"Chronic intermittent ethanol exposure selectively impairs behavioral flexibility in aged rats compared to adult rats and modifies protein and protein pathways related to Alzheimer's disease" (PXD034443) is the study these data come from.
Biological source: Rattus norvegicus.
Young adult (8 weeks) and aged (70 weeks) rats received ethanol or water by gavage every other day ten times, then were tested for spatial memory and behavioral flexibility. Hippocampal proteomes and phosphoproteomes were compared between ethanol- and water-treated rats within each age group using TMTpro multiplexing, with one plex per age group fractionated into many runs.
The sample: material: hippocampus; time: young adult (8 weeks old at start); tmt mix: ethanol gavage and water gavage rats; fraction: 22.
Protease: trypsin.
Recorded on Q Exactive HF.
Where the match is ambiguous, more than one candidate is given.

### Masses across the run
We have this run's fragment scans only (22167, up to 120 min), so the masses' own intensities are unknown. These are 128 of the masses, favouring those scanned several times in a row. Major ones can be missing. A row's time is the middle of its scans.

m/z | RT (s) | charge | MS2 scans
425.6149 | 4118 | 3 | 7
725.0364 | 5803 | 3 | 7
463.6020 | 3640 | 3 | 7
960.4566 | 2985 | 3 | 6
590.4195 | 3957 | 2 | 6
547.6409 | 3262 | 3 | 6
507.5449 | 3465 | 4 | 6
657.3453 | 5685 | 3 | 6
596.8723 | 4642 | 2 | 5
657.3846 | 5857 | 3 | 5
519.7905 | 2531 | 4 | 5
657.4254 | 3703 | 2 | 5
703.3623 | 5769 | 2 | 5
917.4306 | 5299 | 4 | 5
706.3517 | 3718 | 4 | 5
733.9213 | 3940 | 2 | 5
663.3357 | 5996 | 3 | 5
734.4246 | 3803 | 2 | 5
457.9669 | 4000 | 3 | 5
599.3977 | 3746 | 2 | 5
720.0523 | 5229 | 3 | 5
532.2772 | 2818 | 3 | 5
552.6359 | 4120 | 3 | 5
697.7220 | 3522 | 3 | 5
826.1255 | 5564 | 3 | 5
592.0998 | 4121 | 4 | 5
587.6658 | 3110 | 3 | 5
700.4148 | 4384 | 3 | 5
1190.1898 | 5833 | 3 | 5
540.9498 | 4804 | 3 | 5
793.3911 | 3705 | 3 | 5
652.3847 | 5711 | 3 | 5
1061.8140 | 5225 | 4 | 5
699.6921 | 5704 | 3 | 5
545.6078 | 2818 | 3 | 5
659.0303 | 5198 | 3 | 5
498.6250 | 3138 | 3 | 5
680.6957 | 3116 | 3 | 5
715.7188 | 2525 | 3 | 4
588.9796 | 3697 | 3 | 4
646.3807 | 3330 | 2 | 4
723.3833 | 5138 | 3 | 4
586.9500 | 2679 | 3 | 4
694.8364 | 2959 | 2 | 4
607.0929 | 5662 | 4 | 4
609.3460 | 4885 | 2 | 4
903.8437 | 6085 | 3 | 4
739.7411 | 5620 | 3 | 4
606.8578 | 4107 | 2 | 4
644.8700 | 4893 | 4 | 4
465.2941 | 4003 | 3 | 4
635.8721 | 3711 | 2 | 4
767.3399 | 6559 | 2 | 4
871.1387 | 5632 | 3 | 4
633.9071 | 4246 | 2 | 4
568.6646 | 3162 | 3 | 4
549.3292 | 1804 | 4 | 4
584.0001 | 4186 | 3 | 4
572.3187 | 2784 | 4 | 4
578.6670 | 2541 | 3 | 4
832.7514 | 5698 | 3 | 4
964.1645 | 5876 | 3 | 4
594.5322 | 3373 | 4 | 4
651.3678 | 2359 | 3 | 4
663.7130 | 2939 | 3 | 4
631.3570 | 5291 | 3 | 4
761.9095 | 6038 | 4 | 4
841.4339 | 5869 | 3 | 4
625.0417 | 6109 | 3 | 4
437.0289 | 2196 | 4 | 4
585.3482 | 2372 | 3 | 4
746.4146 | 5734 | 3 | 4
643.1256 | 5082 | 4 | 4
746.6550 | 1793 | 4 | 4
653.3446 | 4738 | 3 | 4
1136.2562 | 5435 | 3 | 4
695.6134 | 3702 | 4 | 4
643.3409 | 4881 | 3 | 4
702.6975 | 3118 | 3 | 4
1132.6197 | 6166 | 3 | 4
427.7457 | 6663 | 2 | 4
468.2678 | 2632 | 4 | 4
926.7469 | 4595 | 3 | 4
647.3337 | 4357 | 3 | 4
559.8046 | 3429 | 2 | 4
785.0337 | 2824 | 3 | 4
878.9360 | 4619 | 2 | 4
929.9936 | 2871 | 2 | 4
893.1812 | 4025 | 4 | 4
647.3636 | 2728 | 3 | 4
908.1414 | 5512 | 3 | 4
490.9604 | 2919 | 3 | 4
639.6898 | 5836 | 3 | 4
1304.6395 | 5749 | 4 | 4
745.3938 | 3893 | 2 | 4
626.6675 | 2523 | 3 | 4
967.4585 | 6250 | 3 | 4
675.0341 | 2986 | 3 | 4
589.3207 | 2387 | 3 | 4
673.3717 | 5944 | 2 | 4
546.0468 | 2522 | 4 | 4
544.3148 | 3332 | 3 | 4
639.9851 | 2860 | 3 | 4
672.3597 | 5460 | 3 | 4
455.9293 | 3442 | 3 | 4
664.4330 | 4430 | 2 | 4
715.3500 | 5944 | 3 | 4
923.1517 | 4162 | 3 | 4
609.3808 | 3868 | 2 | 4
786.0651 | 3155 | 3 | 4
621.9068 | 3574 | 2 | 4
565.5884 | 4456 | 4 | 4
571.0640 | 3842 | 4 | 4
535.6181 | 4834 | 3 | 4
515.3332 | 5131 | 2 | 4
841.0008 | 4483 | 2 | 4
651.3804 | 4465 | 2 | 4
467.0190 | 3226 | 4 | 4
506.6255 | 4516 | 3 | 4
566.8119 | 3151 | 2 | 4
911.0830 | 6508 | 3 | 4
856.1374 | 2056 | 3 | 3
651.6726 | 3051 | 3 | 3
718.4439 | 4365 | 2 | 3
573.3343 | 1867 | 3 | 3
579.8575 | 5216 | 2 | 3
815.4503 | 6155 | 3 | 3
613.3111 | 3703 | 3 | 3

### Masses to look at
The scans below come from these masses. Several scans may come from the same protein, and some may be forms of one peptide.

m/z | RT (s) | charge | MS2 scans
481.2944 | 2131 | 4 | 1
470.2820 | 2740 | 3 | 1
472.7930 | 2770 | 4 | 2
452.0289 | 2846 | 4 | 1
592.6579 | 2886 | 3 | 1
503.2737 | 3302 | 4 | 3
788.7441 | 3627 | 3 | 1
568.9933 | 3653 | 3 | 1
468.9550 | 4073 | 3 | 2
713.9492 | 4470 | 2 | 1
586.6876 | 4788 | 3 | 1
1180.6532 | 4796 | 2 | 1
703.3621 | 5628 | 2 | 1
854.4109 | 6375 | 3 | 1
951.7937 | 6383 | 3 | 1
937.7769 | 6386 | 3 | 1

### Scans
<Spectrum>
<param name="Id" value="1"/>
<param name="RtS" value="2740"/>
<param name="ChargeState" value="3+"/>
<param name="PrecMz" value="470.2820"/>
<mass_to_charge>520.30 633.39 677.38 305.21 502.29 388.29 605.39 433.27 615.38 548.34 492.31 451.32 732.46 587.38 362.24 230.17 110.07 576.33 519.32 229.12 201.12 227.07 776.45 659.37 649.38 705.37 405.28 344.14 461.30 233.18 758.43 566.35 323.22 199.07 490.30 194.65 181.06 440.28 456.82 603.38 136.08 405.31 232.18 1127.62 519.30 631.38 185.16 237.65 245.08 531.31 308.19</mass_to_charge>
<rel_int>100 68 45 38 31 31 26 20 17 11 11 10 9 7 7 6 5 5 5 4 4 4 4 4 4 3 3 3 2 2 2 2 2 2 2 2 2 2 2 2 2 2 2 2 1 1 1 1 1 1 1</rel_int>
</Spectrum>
First choice: [TMTpro]-GASIVED[Dehydrated]K[TMTpro]
How sure: moderate, 70%
Alternatives: [TMTpro]-GASIVE[Dehydrated]DK[TMTpro], very low, 20%
Same sequence; the site is what is uncertain.
Annotation (best match): y(1) = 451.32, y(2) = 548.34, y(3) = 677.38, y(4) = 776.45, b(1) = 362.24, b(2) = 433.27, b(3) = 520.30, b(4) = 633.39, b(5) = 732.46, y(2)-NH3 = 531.31, y(3)-H2O = 659.37, y(4)-H2O = 758.43, b(3)-H2O = 502.29, b(4)-H2O = 615.38, a(2) = 405.28, a(3) = 492.31, a(4) = 605.39, int ED[Dehydrated]-CO = 199.07, int SI = 201.12, int ED[Dehydrated] = 227.07, int VE = 229.12, cleaved tag = 305.21

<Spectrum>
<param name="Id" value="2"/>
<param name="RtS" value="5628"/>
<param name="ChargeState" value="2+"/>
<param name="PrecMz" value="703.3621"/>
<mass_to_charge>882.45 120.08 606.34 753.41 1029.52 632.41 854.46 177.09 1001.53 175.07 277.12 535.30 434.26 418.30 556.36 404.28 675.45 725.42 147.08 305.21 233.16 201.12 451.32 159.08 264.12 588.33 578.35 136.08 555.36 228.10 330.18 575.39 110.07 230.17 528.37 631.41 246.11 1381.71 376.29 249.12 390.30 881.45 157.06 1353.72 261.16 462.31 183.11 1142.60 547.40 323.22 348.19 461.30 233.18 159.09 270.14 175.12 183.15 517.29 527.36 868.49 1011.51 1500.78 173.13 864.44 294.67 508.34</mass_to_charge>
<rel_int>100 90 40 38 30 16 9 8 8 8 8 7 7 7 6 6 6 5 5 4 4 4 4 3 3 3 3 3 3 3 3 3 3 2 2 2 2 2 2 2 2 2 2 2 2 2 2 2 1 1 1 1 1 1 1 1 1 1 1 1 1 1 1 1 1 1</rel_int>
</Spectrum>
First choice: [TMTpro]-ETAFEFLSSA
How sure: very high, 99%
Annotation: y(2) = 177.09, y(3) = 264.12, b(1) = 434.26, b(2) = 535.30, b(3) = 606.34, b(4) = 753.41, b(5) = 882.45, b(6) = 1029.52, b(7) = 1142.60, y(2)-H2O = 159.08, y(3)-H2O = 246.11, b(2)-H2O = 517.29, b(3)-H2O = 588.33, b(5)-H2O = 864.44, b(6)-H2O = 1011.51, a(3) = 578.35, a(4) = 725.42, a(5) = 854.46, a(6) = 1001.53, int SS-CO = 147.08, int SS-H2O = 157.06, int LS-CO = 173.13, int SS = 175.07, int LS-H2O = 183.11, int LS = 201.12, int FL-CO = 233.16, int FE-CO = 249.12, int FL = 261.16, int FE = 277.12, int FLS-H2O = 330.18, int FLS = 348.19, imm. F = 120.08, cleaved tag = 305.21

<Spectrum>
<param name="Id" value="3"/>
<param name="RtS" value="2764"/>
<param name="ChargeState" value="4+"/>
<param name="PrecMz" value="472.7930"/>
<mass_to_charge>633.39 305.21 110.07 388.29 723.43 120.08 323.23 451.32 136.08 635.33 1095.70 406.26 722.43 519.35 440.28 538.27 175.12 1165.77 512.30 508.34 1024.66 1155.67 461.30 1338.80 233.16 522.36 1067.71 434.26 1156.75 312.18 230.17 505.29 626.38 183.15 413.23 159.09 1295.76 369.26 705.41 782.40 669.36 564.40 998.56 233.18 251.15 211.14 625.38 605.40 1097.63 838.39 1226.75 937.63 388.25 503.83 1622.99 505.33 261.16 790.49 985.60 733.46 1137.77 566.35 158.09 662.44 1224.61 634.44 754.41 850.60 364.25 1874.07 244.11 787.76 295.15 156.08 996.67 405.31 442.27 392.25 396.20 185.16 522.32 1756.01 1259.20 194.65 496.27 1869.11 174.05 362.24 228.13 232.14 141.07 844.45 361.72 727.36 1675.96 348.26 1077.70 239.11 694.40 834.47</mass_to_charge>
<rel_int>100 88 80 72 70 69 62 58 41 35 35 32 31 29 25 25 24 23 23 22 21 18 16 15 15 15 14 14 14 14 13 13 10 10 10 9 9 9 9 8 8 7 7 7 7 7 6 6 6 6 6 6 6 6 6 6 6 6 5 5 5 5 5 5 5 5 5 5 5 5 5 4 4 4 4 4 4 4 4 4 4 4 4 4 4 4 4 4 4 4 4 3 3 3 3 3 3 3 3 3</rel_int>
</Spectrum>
First choice: [TMTpro]-K[TMTpro]LSSAMS[Dehydrated]AAK[TMTpro]
How sure: very low, 35%
Annotation: y(1) = 451.32, y(2) = 522.36, b(1)++ = 369.26, b(2) = 850.60, b(3) = 937.63, b(4) = 1024.66, b(5) = 1095.70, b(6) = 1226.75, b(7) = 1295.76, y(2)-NH3 = 505.33, b(4)-H2O++ = 503.83, b(5)-H2O = 1077.70, a(4) = 996.67, a(5) = 1067.71, cleaved tag = 305.21

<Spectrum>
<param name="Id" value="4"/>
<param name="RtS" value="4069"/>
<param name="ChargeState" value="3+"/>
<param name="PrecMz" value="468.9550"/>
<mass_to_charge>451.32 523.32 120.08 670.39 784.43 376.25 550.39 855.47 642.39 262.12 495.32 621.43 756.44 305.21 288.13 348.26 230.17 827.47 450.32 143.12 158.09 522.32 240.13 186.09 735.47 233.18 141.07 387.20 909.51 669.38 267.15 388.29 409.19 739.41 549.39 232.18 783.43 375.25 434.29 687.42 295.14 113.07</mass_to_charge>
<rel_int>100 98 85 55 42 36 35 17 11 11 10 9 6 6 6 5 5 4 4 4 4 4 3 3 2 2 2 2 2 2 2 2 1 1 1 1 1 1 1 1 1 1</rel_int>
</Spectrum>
First choice: [TMTpro]-AFFNAVK[TMTpro]
How sure: very high, 99%
Annotation: y(1) = 451.32, y(2) = 550.39, y(3) = 621.43, y(4) = 735.47, b(1) = 376.25, b(2) = 523.32, b(3) = 670.39, b(4) = 784.43, b(5) = 855.47, y(1)-NH3 = 434.29, a(1) = 348.26, a(2) = 495.32, a(3) = 642.39, a(4) = 756.44, a(5) = 827.47, int NA-CO = 158.09, int NA = 186.09, int FN = 262.12, int FF-CO = 267.15, int FF = 295.14, int FFN = 409.19, imm. F = 120.08, cleaved tag = 305.21

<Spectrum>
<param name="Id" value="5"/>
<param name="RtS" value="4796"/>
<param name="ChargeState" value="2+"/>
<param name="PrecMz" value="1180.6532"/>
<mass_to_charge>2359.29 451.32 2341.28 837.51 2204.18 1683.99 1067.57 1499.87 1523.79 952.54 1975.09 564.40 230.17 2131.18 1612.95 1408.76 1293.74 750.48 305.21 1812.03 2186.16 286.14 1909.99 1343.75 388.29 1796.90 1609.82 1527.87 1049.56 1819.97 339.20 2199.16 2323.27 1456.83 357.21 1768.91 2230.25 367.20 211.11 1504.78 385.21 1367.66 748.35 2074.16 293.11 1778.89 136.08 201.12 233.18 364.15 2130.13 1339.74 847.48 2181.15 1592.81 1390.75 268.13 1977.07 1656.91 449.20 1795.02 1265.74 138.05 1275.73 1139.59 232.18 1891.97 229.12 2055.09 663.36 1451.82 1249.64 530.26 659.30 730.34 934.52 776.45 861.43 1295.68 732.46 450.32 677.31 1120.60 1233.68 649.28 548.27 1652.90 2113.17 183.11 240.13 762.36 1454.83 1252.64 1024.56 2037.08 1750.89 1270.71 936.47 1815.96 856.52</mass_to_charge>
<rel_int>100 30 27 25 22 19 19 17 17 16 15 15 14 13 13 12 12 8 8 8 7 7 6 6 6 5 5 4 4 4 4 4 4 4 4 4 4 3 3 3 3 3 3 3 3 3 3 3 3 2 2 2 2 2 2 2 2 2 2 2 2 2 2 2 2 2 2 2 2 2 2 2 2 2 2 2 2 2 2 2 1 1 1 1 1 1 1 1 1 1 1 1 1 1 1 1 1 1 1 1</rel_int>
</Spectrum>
First choice: EVGVYEALK[TMTpro]DDSWLK[TMTpro]
How sure: very high, 99%
Annotation: y(1) = 451.32, y(2) = 564.40, y(3) = 750.48, y(4) = 837.51, y(5) = 952.54, y(6) = 1067.57, y(7) = 1499.87, y(8) = 1612.95, y(9) = 1683.99, b(2) = 229.12, b(3) = 286.14, b(4) = 385.21, b(5) = 548.27, b(6) = 677.31, b(7) = 748.35, b(8) = 861.43, b(9) = 1293.74, b(10) = 1408.76, b(11) = 1523.79, b(13) = 1796.90, b(14) = 1909.99, y(5)-H2O = 934.52, y(6)-H2O = 1049.56, y(10)-H2O = 1795.02, b(2)-H2O = 211.11, b(3)-H2O = 268.13, b(4)-H2O = 367.20, b(5)-H2O = 530.26, b(6)-H2O = 659.30, b(7)-H2O = 730.34, b(9)-H2O = 1275.73, b(10)-H2O = 1390.75, b(12)-H2O = 1592.81, b(13)-H2O = 1778.89, b(14)-H2O = 1891.97, a(2) = 201.12, a(4) = 357.21, a(9) = 1265.74, a(13) = 1768.91, int YE = 293.11, int YEA = 364.15, int GVYE = 449.20, int K[TMTpro]DD = 663.36, int ALK[TMTpro]D = 732.46, int LK[TMTpro]DD = 776.45, imm. Y = 136.08, cleaved tag = 305.21

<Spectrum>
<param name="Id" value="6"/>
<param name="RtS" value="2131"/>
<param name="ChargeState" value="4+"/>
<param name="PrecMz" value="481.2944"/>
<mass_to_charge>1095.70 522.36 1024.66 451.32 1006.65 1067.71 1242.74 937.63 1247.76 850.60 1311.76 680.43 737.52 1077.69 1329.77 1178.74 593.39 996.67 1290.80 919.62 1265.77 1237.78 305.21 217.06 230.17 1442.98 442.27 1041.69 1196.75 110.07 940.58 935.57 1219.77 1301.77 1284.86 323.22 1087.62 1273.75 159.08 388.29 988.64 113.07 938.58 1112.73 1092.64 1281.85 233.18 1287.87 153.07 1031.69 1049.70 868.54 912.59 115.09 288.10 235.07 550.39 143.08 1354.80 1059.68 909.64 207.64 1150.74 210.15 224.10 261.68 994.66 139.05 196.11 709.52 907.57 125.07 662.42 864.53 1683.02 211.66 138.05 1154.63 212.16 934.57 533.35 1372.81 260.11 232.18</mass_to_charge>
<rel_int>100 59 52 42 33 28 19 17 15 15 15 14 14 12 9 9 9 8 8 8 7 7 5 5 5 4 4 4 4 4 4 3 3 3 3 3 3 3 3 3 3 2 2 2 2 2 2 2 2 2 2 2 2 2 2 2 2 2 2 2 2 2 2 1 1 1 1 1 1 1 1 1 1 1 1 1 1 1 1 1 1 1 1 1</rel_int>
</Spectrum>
First choice: [TMTpro]-K[TMTpro]LSSAM[Oxidation]SAAK[TMTpro]
How sure: very high, 99%
Annotation: y(1) = 451.32, y(2) = 522.36, y(2)++ = 261.68, y(3) = 593.39, y(4) = 680.43, b(1) = 737.52, b(2) = 850.60, b(3) = 937.63, b(4) = 1024.66, b(5) = 1095.70, b(6) = 1242.74, b(7) = 1329.77, y(4)-H2O = 662.42, b(3)-H2O = 919.62, b(4)-H2O = 1006.65, b(5)-H2O = 1077.69, b(6)-CH4SO = 1178.74, b(7)-CH4SO = 1265.77, b(7)-H2O = 1311.76, a(1) = 709.52, a(3) = 909.64, a(4) = 996.67, a(5) = 1067.71, a(7) = 1301.77, int AA-CO = 115.09, int AA = 143.08, int SA = 159.08, int M[Oxidation]S-H2O = 217.06, int M[Oxidation]S = 235.07, cleaved tag = 305.21

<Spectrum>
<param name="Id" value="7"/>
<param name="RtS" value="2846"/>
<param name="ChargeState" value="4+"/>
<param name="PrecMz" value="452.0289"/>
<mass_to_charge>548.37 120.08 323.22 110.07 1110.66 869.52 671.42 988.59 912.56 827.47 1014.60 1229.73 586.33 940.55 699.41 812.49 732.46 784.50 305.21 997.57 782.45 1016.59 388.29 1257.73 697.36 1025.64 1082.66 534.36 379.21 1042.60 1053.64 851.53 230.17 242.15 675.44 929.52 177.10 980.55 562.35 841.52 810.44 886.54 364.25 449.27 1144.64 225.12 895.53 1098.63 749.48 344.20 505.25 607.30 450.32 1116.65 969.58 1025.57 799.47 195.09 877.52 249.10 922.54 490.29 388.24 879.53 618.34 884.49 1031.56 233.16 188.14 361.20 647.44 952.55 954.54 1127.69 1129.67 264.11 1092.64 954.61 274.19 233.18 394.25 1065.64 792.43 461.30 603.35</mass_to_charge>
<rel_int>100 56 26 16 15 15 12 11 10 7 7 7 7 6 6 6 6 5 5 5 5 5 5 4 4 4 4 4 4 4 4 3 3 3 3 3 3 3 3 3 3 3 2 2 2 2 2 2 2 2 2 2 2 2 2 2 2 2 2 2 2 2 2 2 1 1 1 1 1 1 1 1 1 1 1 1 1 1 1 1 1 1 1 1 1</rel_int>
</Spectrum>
First choice: [TMTpro]-LQHGSILGFPK[TMTpro]
How sure: high, 95%
Annotation: y(2) = 548.37, b(5) = 827.47, b(6) = 940.55, b(7) = 1053.64, b(8) = 1110.66, b(9) = 1257.73, b(5)-NH3 = 810.44, b(6)-H2O = 922.54, b(8)-H2O = 1092.64, a(5) = 799.47, a(6) = 912.56, a(7) = 1025.64, a(8) = 1082.66, a(9) = 1229.73, int HG = 195.09, imm. H = 110.07, imm. F = 120.08, cleaved tag = 305.21

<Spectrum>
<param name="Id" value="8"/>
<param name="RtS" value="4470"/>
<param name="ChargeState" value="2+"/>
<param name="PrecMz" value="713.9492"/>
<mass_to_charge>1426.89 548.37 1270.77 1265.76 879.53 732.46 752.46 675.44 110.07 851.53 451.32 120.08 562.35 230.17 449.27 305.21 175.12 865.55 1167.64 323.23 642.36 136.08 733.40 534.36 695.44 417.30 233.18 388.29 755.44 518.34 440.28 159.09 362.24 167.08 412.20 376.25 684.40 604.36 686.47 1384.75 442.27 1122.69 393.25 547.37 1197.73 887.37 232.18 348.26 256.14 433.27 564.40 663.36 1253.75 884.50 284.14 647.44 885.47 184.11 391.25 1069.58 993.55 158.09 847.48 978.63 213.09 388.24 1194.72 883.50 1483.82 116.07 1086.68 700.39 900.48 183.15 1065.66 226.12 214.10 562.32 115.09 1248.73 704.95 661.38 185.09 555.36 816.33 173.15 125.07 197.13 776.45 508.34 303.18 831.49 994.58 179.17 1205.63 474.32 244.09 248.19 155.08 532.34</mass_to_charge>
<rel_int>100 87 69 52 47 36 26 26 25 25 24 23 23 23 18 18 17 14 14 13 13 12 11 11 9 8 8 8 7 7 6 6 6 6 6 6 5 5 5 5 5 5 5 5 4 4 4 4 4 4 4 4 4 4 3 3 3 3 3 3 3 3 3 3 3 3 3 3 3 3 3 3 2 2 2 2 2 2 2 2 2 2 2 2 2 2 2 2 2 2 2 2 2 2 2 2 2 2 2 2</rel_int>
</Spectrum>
Compared with scan 7, the neutral mass is about 378.20 Da lighter. Shared peaks include that scan's y(2). Shifted by that mass: scan 7's b(5) to 449.27 (b(2) here), b(6) to 562.35 (b(3) here), b(7) to 675.44 (b(4) here), b(8) to 732.46 (b(5) here), b(9) to 879.53 (b(6) here).
First choice: [TMTpro]-GSILGFPK[TMTpro]
How sure: very high, 99%
Annotation: y(1) = 451.32, y(2) = 548.37, y(3) = 695.44, y(4) = 752.46, y(5) = 865.55, y(5)++ = 433.27, y(6) = 978.63, y(7) = 1065.66, b(1) = 362.24, b(2) = 449.27, b(3) = 562.35, b(4) = 675.44, b(5) = 732.46, b(6) = 879.53, a(3) = 534.36, a(4) = 647.44, a(6) = 851.53, p-H2O++ = 704.95, p = 1426.89, imm. F = 120.08, cleaved tag = 305.21

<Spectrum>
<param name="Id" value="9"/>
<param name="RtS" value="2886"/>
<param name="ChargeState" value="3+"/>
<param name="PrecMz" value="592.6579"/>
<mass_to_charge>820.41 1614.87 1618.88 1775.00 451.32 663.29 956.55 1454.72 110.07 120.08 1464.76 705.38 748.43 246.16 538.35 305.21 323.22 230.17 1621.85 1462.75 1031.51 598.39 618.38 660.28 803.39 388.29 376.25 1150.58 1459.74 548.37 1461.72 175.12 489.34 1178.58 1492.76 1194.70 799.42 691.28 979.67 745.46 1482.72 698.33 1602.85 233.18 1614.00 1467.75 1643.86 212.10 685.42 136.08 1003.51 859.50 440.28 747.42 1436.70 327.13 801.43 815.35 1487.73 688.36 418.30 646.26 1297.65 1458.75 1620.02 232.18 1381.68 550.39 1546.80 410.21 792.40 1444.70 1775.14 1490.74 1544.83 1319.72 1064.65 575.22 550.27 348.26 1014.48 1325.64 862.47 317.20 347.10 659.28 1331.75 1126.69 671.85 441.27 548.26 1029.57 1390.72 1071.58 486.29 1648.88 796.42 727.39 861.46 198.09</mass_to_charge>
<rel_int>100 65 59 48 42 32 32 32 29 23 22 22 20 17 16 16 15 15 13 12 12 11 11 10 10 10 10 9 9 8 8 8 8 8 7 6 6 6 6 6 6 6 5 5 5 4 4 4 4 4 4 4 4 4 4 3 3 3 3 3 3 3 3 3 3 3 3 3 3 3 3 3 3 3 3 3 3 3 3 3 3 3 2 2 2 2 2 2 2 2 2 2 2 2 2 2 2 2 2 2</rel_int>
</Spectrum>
First choice: [TMTpro]-REDDPNFFK[TMTpro]
How sure: very high, 99%
Annotation: y(1) = 451.32, y(2) = 598.39, y(3) = 745.46, y(4) = 859.50, y(5) = 956.55, y(6) = 1071.58, b(3) = 705.38, b(4) = 820.41, b(6) = 1031.51, b(7) = 1178.58, b(8) = 1325.64, y(8)-H2O = 1297.65, b(3)-NH3 = 688.36, b(4)-NH3 = 803.39, b(6)-NH3 = 1014.48, a(6) = 1003.51, a(7) = 1150.58, int DPN = 327.13, imm. F = 120.08, cleaved tag = 305.21

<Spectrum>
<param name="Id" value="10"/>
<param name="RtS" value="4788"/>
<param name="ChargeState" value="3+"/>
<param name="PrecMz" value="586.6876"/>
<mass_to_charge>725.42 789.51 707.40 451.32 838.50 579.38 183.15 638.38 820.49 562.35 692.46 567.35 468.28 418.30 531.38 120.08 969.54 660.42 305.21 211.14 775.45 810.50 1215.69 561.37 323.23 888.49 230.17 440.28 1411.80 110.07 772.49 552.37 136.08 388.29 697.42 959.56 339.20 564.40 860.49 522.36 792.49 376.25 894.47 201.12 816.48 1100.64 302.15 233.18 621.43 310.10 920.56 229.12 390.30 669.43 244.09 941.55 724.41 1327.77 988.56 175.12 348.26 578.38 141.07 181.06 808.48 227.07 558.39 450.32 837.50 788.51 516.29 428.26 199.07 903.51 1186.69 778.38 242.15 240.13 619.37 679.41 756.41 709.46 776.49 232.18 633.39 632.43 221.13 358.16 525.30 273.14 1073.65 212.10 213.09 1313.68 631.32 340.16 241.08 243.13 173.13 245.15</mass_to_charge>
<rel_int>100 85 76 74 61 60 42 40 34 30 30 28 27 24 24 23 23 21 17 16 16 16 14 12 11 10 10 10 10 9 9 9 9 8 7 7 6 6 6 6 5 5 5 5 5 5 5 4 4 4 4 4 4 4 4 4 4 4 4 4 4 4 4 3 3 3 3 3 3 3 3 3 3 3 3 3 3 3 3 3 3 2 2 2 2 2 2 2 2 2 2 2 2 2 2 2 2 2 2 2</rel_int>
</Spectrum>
First choice: [TMTpro]-YVASLMPLQK[TMTpro]
How sure: very high, 99%
Annotation: y(1) = 451.32, y(2) = 579.38, y(3) = 692.46, y(4) = 789.51, y(5) = 920.56, b(1) = 468.28, b(2) = 567.35, b(3) = 638.38, b(4) = 725.42, b(5) = 838.50, b(6) = 969.54, y(2)-H2O = 561.37, y(2)-NH3 = 562.35, y(4)-NH3 = 772.49, b(4)-H2O = 707.40, b(5)-H2O = 820.49, a(1) = 440.28, a(4) = 697.42, a(5) = 810.50, a(6) = 941.55, int SL-CO = 173.13, int PL-CO = 183.15, int SL = 201.12, int PL = 211.14, int LQ = 242.15, int PLQ = 339.20, imm. Y = 136.08, cleaved tag = 305.21

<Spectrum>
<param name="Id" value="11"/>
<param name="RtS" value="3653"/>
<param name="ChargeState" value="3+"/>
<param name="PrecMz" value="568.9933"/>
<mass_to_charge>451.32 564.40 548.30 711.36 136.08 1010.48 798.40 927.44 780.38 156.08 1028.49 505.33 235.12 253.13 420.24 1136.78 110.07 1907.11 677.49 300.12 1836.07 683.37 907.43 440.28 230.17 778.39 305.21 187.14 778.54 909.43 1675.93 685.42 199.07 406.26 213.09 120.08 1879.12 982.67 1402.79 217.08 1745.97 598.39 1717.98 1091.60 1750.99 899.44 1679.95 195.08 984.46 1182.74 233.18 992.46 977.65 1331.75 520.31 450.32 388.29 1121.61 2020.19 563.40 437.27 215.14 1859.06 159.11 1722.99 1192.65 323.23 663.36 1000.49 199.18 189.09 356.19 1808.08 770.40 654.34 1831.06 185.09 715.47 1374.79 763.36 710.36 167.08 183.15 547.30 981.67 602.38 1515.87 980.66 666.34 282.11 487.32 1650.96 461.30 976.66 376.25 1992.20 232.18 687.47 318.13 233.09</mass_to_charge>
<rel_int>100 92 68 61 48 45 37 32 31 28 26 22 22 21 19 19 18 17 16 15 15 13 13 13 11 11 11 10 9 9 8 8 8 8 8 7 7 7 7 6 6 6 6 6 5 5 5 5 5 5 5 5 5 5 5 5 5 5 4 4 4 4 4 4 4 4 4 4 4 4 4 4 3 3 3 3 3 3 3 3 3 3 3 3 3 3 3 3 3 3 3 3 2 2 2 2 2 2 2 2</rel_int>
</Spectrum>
First choice: [TMTpro]-DQYSETLLK[TMTpro]
How sure: very high, 99%
Annotation: y(1) = 451.32, y(2) = 564.40, y(3) = 677.49, y(4) = 778.54, b(1) = 420.24, b(2) = 548.30, b(3) = 711.36, b(4) = 798.40, b(5) = 927.44, b(6) = 1028.49, b(4)-H2O = 780.38, b(5)-H2O = 909.43, b(6)-H2O = 1010.48, a(2) = 520.31, a(3) = 683.37, a(4) = 770.40, a(5) = 899.44, a(6) = 1000.49, int TL-CO = 187.14, int SE-CO = 189.09, int SE-H2O = 199.07, int TL = 215.14, int SE = 217.08, int SET-H2O = 300.12, int SET = 318.13, imm. Y = 136.08, cleaved tag = 305.21

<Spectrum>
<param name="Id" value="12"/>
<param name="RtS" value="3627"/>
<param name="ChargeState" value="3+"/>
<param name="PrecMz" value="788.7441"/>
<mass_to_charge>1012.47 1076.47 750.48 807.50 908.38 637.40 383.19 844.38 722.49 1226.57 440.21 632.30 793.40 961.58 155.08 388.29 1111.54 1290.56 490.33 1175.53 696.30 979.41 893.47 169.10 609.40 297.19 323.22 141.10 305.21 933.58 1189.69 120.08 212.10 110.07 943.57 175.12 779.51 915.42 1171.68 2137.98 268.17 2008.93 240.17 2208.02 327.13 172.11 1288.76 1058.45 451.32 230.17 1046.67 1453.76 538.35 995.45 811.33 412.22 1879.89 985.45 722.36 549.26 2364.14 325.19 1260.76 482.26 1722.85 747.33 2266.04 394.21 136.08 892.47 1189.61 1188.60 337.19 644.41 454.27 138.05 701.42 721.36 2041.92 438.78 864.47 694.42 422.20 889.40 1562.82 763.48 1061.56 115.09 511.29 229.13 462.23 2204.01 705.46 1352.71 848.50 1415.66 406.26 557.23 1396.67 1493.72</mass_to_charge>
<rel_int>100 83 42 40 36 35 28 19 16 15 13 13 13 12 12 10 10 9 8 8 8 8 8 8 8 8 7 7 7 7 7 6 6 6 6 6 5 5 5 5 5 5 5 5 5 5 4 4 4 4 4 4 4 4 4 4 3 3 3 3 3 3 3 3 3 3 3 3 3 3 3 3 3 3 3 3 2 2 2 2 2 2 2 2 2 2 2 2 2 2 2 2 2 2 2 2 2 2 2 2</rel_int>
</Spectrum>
First choice: K[TMTpro]GFIGPGIDVPAPDM[Oxidation]STGER
How sure: very high, 99%
Annotation: y(1) = 175.12, y(4) = 462.23, y(5) = 549.26, y(6) = 696.30, y(7) = 811.33, y(8) = 908.38, y(9) = 979.41, y(10) = 1076.47, y(11) = 1175.53, y(12) = 1290.56, b(2) = 490.33, b(3) = 637.40, b(4) = 750.48, b(5) = 807.50, b(7) = 961.58, b(9) = 1189.69, b(10) = 1288.76, y(6)-CH4SO = 632.30, y(7)-CH4SO = 747.33, y(8)-CH4SO = 844.38, y(9)-CH4SO = 915.42, y(10)-CH4SO = 1012.47, y(10)-H2O = 1058.45, y(11)-CH4SO = 1111.54, y(12)-CH4SO = 1226.57, y(14)-CH4SO = 1396.67, y(15)-CH4SO = 1493.72, b(7)-H2O = 943.57, b(9)-H2O = 1171.68, a(3) = 609.40, a(4) = 722.49, a(5) = 779.51, a(7) = 933.58, a(10) = 1260.76, int PA-CO = 141.10, int GP = 155.08, int PA = 169.10, int GPG = 212.10, int IGP = 268.17, int IGPG = 325.19, int PGID = 383.19, int PGIDV = 482.26, imm. F = 120.08, cleaved tag = 305.21

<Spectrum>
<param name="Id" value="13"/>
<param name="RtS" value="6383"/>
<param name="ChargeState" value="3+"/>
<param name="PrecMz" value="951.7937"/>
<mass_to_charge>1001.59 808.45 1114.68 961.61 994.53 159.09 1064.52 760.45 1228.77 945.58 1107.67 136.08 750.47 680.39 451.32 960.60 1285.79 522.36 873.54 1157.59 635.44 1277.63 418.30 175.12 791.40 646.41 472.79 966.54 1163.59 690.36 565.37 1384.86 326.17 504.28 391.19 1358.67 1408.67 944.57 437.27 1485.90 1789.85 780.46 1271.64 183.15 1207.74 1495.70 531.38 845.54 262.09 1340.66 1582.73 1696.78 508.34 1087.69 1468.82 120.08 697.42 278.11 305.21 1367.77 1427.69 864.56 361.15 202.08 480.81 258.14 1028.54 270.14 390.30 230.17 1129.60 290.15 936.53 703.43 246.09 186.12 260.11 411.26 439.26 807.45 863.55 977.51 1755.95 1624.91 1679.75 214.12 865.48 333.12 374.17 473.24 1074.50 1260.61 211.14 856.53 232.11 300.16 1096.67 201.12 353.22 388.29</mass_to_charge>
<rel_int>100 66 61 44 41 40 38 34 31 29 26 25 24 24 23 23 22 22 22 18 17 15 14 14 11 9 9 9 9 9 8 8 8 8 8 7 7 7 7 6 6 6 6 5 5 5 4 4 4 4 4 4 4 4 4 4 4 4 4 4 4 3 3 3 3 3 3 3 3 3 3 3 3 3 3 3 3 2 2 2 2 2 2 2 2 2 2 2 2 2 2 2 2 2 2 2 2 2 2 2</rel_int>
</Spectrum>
First choice: [TMTpro]-LFDQWYNSSMNVIC[Carbamidomethyl]TWLTDR
How sure: very high, 99%
Annotation: y(1) = 175.12, y(2) = 290.15, y(3) = 391.19, y(4) = 504.28, y(5) = 690.36, y(6) = 791.40, y(8) = 1064.52, y(9) = 1163.59, y(10) = 1277.63, y(11) = 1408.67, y(12) = 1495.70, y(13) = 1582.73, y(14) = 1696.78, b(1) = 418.30, b(2) = 565.37, b(3) = 680.39, b(4) = 808.45, b(5) = 994.53, b(6) = 1157.59, b(7) = 1271.64, b(8) = 1358.67, b(12) = 1789.85, y(3)-NH3 = 374.17, y(10)-NH3 = 1260.61, y(14)-NH3 = 1679.75, b(5)-NH3 = 977.51, b(8)-H2O = 1340.66, b(9)-H2O = 1427.69, a(1) = 390.30, a(4) = 780.46, a(5) = 966.54, a(6) = 1129.60, int SMN = 333.12, imm. F = 120.08, imm. Y = 136.08, imm. W = 159.09, cleaved tag = 305.21

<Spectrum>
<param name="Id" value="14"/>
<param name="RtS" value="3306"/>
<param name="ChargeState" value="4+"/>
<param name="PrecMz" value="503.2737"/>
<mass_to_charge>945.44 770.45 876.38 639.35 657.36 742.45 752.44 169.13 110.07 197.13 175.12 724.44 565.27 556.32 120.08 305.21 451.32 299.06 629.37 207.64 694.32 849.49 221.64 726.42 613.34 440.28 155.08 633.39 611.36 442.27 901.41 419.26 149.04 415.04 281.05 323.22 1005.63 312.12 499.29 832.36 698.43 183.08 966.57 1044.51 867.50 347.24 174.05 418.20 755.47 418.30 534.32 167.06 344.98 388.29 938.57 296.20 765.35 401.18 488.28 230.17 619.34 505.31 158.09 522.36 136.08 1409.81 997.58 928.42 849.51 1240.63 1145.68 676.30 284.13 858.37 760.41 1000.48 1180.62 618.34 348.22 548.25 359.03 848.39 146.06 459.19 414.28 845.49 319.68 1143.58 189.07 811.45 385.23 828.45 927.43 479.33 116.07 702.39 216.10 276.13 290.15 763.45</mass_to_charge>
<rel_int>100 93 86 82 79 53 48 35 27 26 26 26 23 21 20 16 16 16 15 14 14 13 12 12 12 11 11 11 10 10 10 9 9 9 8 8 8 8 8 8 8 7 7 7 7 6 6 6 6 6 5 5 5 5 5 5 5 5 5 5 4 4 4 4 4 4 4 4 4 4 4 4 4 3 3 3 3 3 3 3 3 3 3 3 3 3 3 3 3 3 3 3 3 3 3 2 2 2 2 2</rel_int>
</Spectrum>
First choice: [TMTpro]-HGGTIPVVPT[Dehydrated]AEFQDR
How sure: high, 90%
Annotation: y(1) = 175.12, y(2) = 290.15, y(3) = 418.20, y(4) = 565.27, y(5) = 694.32, y(6) = 765.35, y(7) = 848.39, y(8) = 945.44, y(9) = 1044.51, y(10) = 1143.58, y(11) = 1240.63, b(1) = 442.27, b(1)++ = 221.64, b(2) = 499.29, b(3) = 556.32, b(4) = 657.36, b(5) = 770.45, b(6) = 867.50, b(7) = 966.57, y(1)-NH3 = 158.09, y(3)-NH3 = 401.18, y(4)-NH3 = 548.25, y(5)-H2O = 676.30, y(8)-H2O = 927.43, y(8)-NH3 = 928.42, b(4)-H2O = 639.35, b(5)-H2O = 752.44, b(6)-H2O = 849.49, a(1) = 414.28, a(4) = 629.37, a(5) = 742.45, a(7) = 938.57, int T[Dehydrated]A = 155.08, int PV-CO = 169.13, int PV = 197.13, int GGT = 216.10, int FQ = 276.13, int PVV = 296.20, imm. H = 110.07, imm. F = 120.08, cleaved tag = 305.21

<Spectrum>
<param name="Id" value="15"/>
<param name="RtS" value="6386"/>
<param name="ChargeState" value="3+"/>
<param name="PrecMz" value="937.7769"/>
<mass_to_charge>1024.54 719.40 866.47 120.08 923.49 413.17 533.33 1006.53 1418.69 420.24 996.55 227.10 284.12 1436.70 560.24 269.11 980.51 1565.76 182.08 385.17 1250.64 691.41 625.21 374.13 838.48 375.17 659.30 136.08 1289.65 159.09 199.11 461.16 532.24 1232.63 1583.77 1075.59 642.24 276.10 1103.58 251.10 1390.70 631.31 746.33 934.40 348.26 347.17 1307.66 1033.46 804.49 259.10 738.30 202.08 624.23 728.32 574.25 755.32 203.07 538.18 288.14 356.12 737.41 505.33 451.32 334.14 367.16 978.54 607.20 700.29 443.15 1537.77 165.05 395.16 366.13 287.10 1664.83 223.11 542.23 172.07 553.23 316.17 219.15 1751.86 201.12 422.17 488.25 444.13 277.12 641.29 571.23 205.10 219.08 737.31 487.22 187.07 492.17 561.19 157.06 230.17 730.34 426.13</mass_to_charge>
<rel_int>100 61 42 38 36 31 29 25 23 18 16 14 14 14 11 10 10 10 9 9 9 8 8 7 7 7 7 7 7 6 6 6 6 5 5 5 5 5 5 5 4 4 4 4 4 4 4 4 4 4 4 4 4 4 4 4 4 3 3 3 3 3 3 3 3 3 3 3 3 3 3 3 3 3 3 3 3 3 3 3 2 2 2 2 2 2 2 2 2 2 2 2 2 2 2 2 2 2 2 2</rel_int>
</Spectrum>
First choice: [TMTpro]-DIWFGTPEGEFVSMGVISDGNSY
How sure: very high, 99%
Annotation: y(1) = 182.08, y(2) = 269.11, y(6) = 642.24, y(7) = 755.32, b(1) = 420.24, b(2) = 533.33, b(3) = 719.40, b(4) = 866.47, b(5) = 923.49, b(6) = 1024.54, b(8) = 1250.64, b(9) = 1307.66, b(10) = 1436.70, b(11) = 1583.77, y(2)-H2O = 251.10, y(3)-NH3 = 366.13, y(4)-H2O = 422.17, y(5)-NH3 = 538.18, y(6)-H2O = 624.23, y(6)-NH3 = 625.21, y(7)-H2O = 737.31, y(7)-NH3 = 738.30, b(6)-H2O = 1006.53, b(7)-H2O = 1103.58, b(8)-H2O = 1232.63, b(9)-H2O = 1289.65, b(10)-H2O = 1418.69, b(11)-H2O = 1565.76, b(12)-H2O = 1664.83, b(13)-H2O = 1751.86, a(2) = 505.33, a(3) = 691.41, a(4) = 838.48, a(6) = 996.55, int GN = 172.07, int EG = 187.07, int TP = 199.11, int IS = 201.12, int NS = 202.08, int SD = 203.07, int FG = 205.10, int SM = 219.08, int PE = 227.10, int GNS = 259.10, int SMG = 276.10, int EF = 277.12, int PEG = 284.12, int DGN = 287.10, int MGV = 288.14, int GEF = 334.14, int SDGN = 374.13, int VSMG = 375.17, int GTPE = 385.17, int PEGE = 413.17, int PEGEF = 560.24, int PEGEFV = 659.30, imm. F = 120.08, imm. Y = 136.08, imm. W = 159.09

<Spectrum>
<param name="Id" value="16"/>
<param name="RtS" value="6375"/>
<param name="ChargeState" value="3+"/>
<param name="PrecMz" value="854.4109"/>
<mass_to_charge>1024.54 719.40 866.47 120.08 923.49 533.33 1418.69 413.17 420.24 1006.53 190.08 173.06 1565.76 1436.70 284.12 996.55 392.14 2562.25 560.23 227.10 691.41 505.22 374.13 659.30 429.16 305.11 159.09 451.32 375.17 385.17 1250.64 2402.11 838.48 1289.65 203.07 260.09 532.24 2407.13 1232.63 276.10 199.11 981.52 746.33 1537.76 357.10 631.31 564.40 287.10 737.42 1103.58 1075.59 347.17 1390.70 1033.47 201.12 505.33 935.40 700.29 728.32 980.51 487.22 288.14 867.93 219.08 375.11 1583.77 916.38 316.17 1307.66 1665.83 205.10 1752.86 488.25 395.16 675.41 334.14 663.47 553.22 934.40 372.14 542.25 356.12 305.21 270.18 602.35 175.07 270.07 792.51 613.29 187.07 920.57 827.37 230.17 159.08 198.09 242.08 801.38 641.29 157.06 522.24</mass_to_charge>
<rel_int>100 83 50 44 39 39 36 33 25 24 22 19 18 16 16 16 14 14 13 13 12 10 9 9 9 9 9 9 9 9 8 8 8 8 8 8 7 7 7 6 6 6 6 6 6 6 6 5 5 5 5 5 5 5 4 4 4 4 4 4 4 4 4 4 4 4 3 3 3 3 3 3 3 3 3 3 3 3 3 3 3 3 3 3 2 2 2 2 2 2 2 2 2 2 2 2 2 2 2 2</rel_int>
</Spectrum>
Relative to scan 15, the neutral mass is about 250.10 Da lighter. Shared peaks include that scan's b(3), b(4), b(5), b(6), b(8), b(9), b(10) and b(11). Moved by the same mass: that scan's y(6) to 392.14 (y(4) here), y(7) to 505.22 (y(5) here).
First choice: [TMTpro]-DIWFGTPEGEFVSMGVISDGN
How sure: very high, 99%
Annotation: y(2) = 190.08, y(3) = 305.11, y(4) = 392.14, y(5) = 505.22, b(1) = 420.24, b(2) = 533.33, b(3) = 719.40, b(4) = 866.47, b(5) = 923.49, b(6) = 1024.54, b(8) = 1250.64, b(9) = 1307.66, b(10) = 1436.70, b(11) = 1583.77, y(2)-NH3 = 173.06, y(3)-H2O = 287.10, y(4)-H2O = 374.13, y(4)-NH3 = 375.11, y(5)-H2O = 487.22, b(6)-H2O = 1006.53, b(7)-H2O = 1103.58, b(8)-H2O = 1232.63, b(9)-H2O = 1289.65, b(10)-H2O = 1418.69, b(11)-H2O = 1565.76, a(2) = 505.33, a(3) = 691.41, a(4) = 838.48, a(6) = 996.55, int GT = 159.08, int SD-CO = 175.07, int EG = 187.07, int TP = 199.11, int IS = 201.12, int SD = 203.07, int FG = 205.10, int SM = 219.08, int PE = 227.10, int SDG-H2O = 242.08, int SDG = 260.09, int GVI = 270.18, int SMG = 276.10, int PEG = 284.12, int MGV = 288.14, int GEF = 334.14, int VSMG = 375.17, int GTPE = 385.17, int PEGE = 413.17, int PEGEF = 560.23, int PEGEFV = 659.30, imm. F = 120.08, imm. W = 159.09, cleaved tag = 305.21

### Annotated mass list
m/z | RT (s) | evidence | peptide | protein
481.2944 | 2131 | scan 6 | [TMTpro]-K[TMTpro]LSSAM[Oxidation]SAAK[TMTpro] | Mdh1
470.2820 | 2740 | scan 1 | [TMTpro]-GASIVED[Dehydrated]K[TMTpro] (site uncertain) | Glud1
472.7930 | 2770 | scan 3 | [TMTpro]-K[TMTpro]LSSAMS[Dehydrated]AAK[TMTpro] (only a guess) | Mdh1, if the peptide is right
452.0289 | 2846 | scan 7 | [TMTpro]-LQHGSILGFPK[TMTpro] | Glud1
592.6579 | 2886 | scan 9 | [TMTpro]-REDDPNFFK[TMTpro] | Glud1
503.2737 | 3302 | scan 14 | [TMTpro]-HGGTIPVVPT[Dehydrated]AEFQDR | Glud1
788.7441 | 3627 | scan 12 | K[TMTpro]GFIGPGIDVPAPDM[Oxidation]STGER | Glud1
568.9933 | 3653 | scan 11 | [TMTpro]-DQYSETLLK[TMTpro] | Exoc6b
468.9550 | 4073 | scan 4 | [TMTpro]-AFFNAVK[TMTpro] | Cadps
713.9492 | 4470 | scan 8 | [TMTpro]-GSILGFPK[TMTpro] | Glud1
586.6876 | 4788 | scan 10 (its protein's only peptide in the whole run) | [TMTpro]-YVASLMPLQK[TMTpro] | Dennd6a (rests on one peptide)
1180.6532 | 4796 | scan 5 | EVGVYEALK[TMTpro]DDSWLK[TMTpro] | Mdh1
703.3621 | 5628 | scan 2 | [TMTpro]-ETAFEFLSSA | Mdh1
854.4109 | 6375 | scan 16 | [TMTpro]-DIWFGTPEGEFVSMGVISDGN | Mdh1
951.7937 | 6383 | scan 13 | [TMTpro]-LFDQWYNSSMNVIC[Carbamidomethyl]TWLTDR | Cadps
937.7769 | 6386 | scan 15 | [TMTpro]-DIWFGTPEGEFVSMGVISDGNSY | Mdh1

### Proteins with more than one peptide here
- Scans 1, 7, 8, 9, 12 and 14: 6 peptides of Glutamate dehydrogenase 1, mitochondrial (Glud1, P10860). These scans cover residues 60-68, 77-84, 212-231, 353-363 and 481-496 of its 558 residues.
- Scans 2, 5, 6, 15 and 16: 5 peptides of Malate dehydrogenase, cytoplasmic (Mdh1, O88989). These scans cover residues 206-220, 239-248, 256-278 and 325-334 of its 334 residues. Scan 3 may belong here too.
- Scans 4 and 13: 2 peptides of Calcium-dependent secretion activator 1 (Cadps, Q62717). These scans cover residues 589-595 and 1193-1212 of its 1289 residues.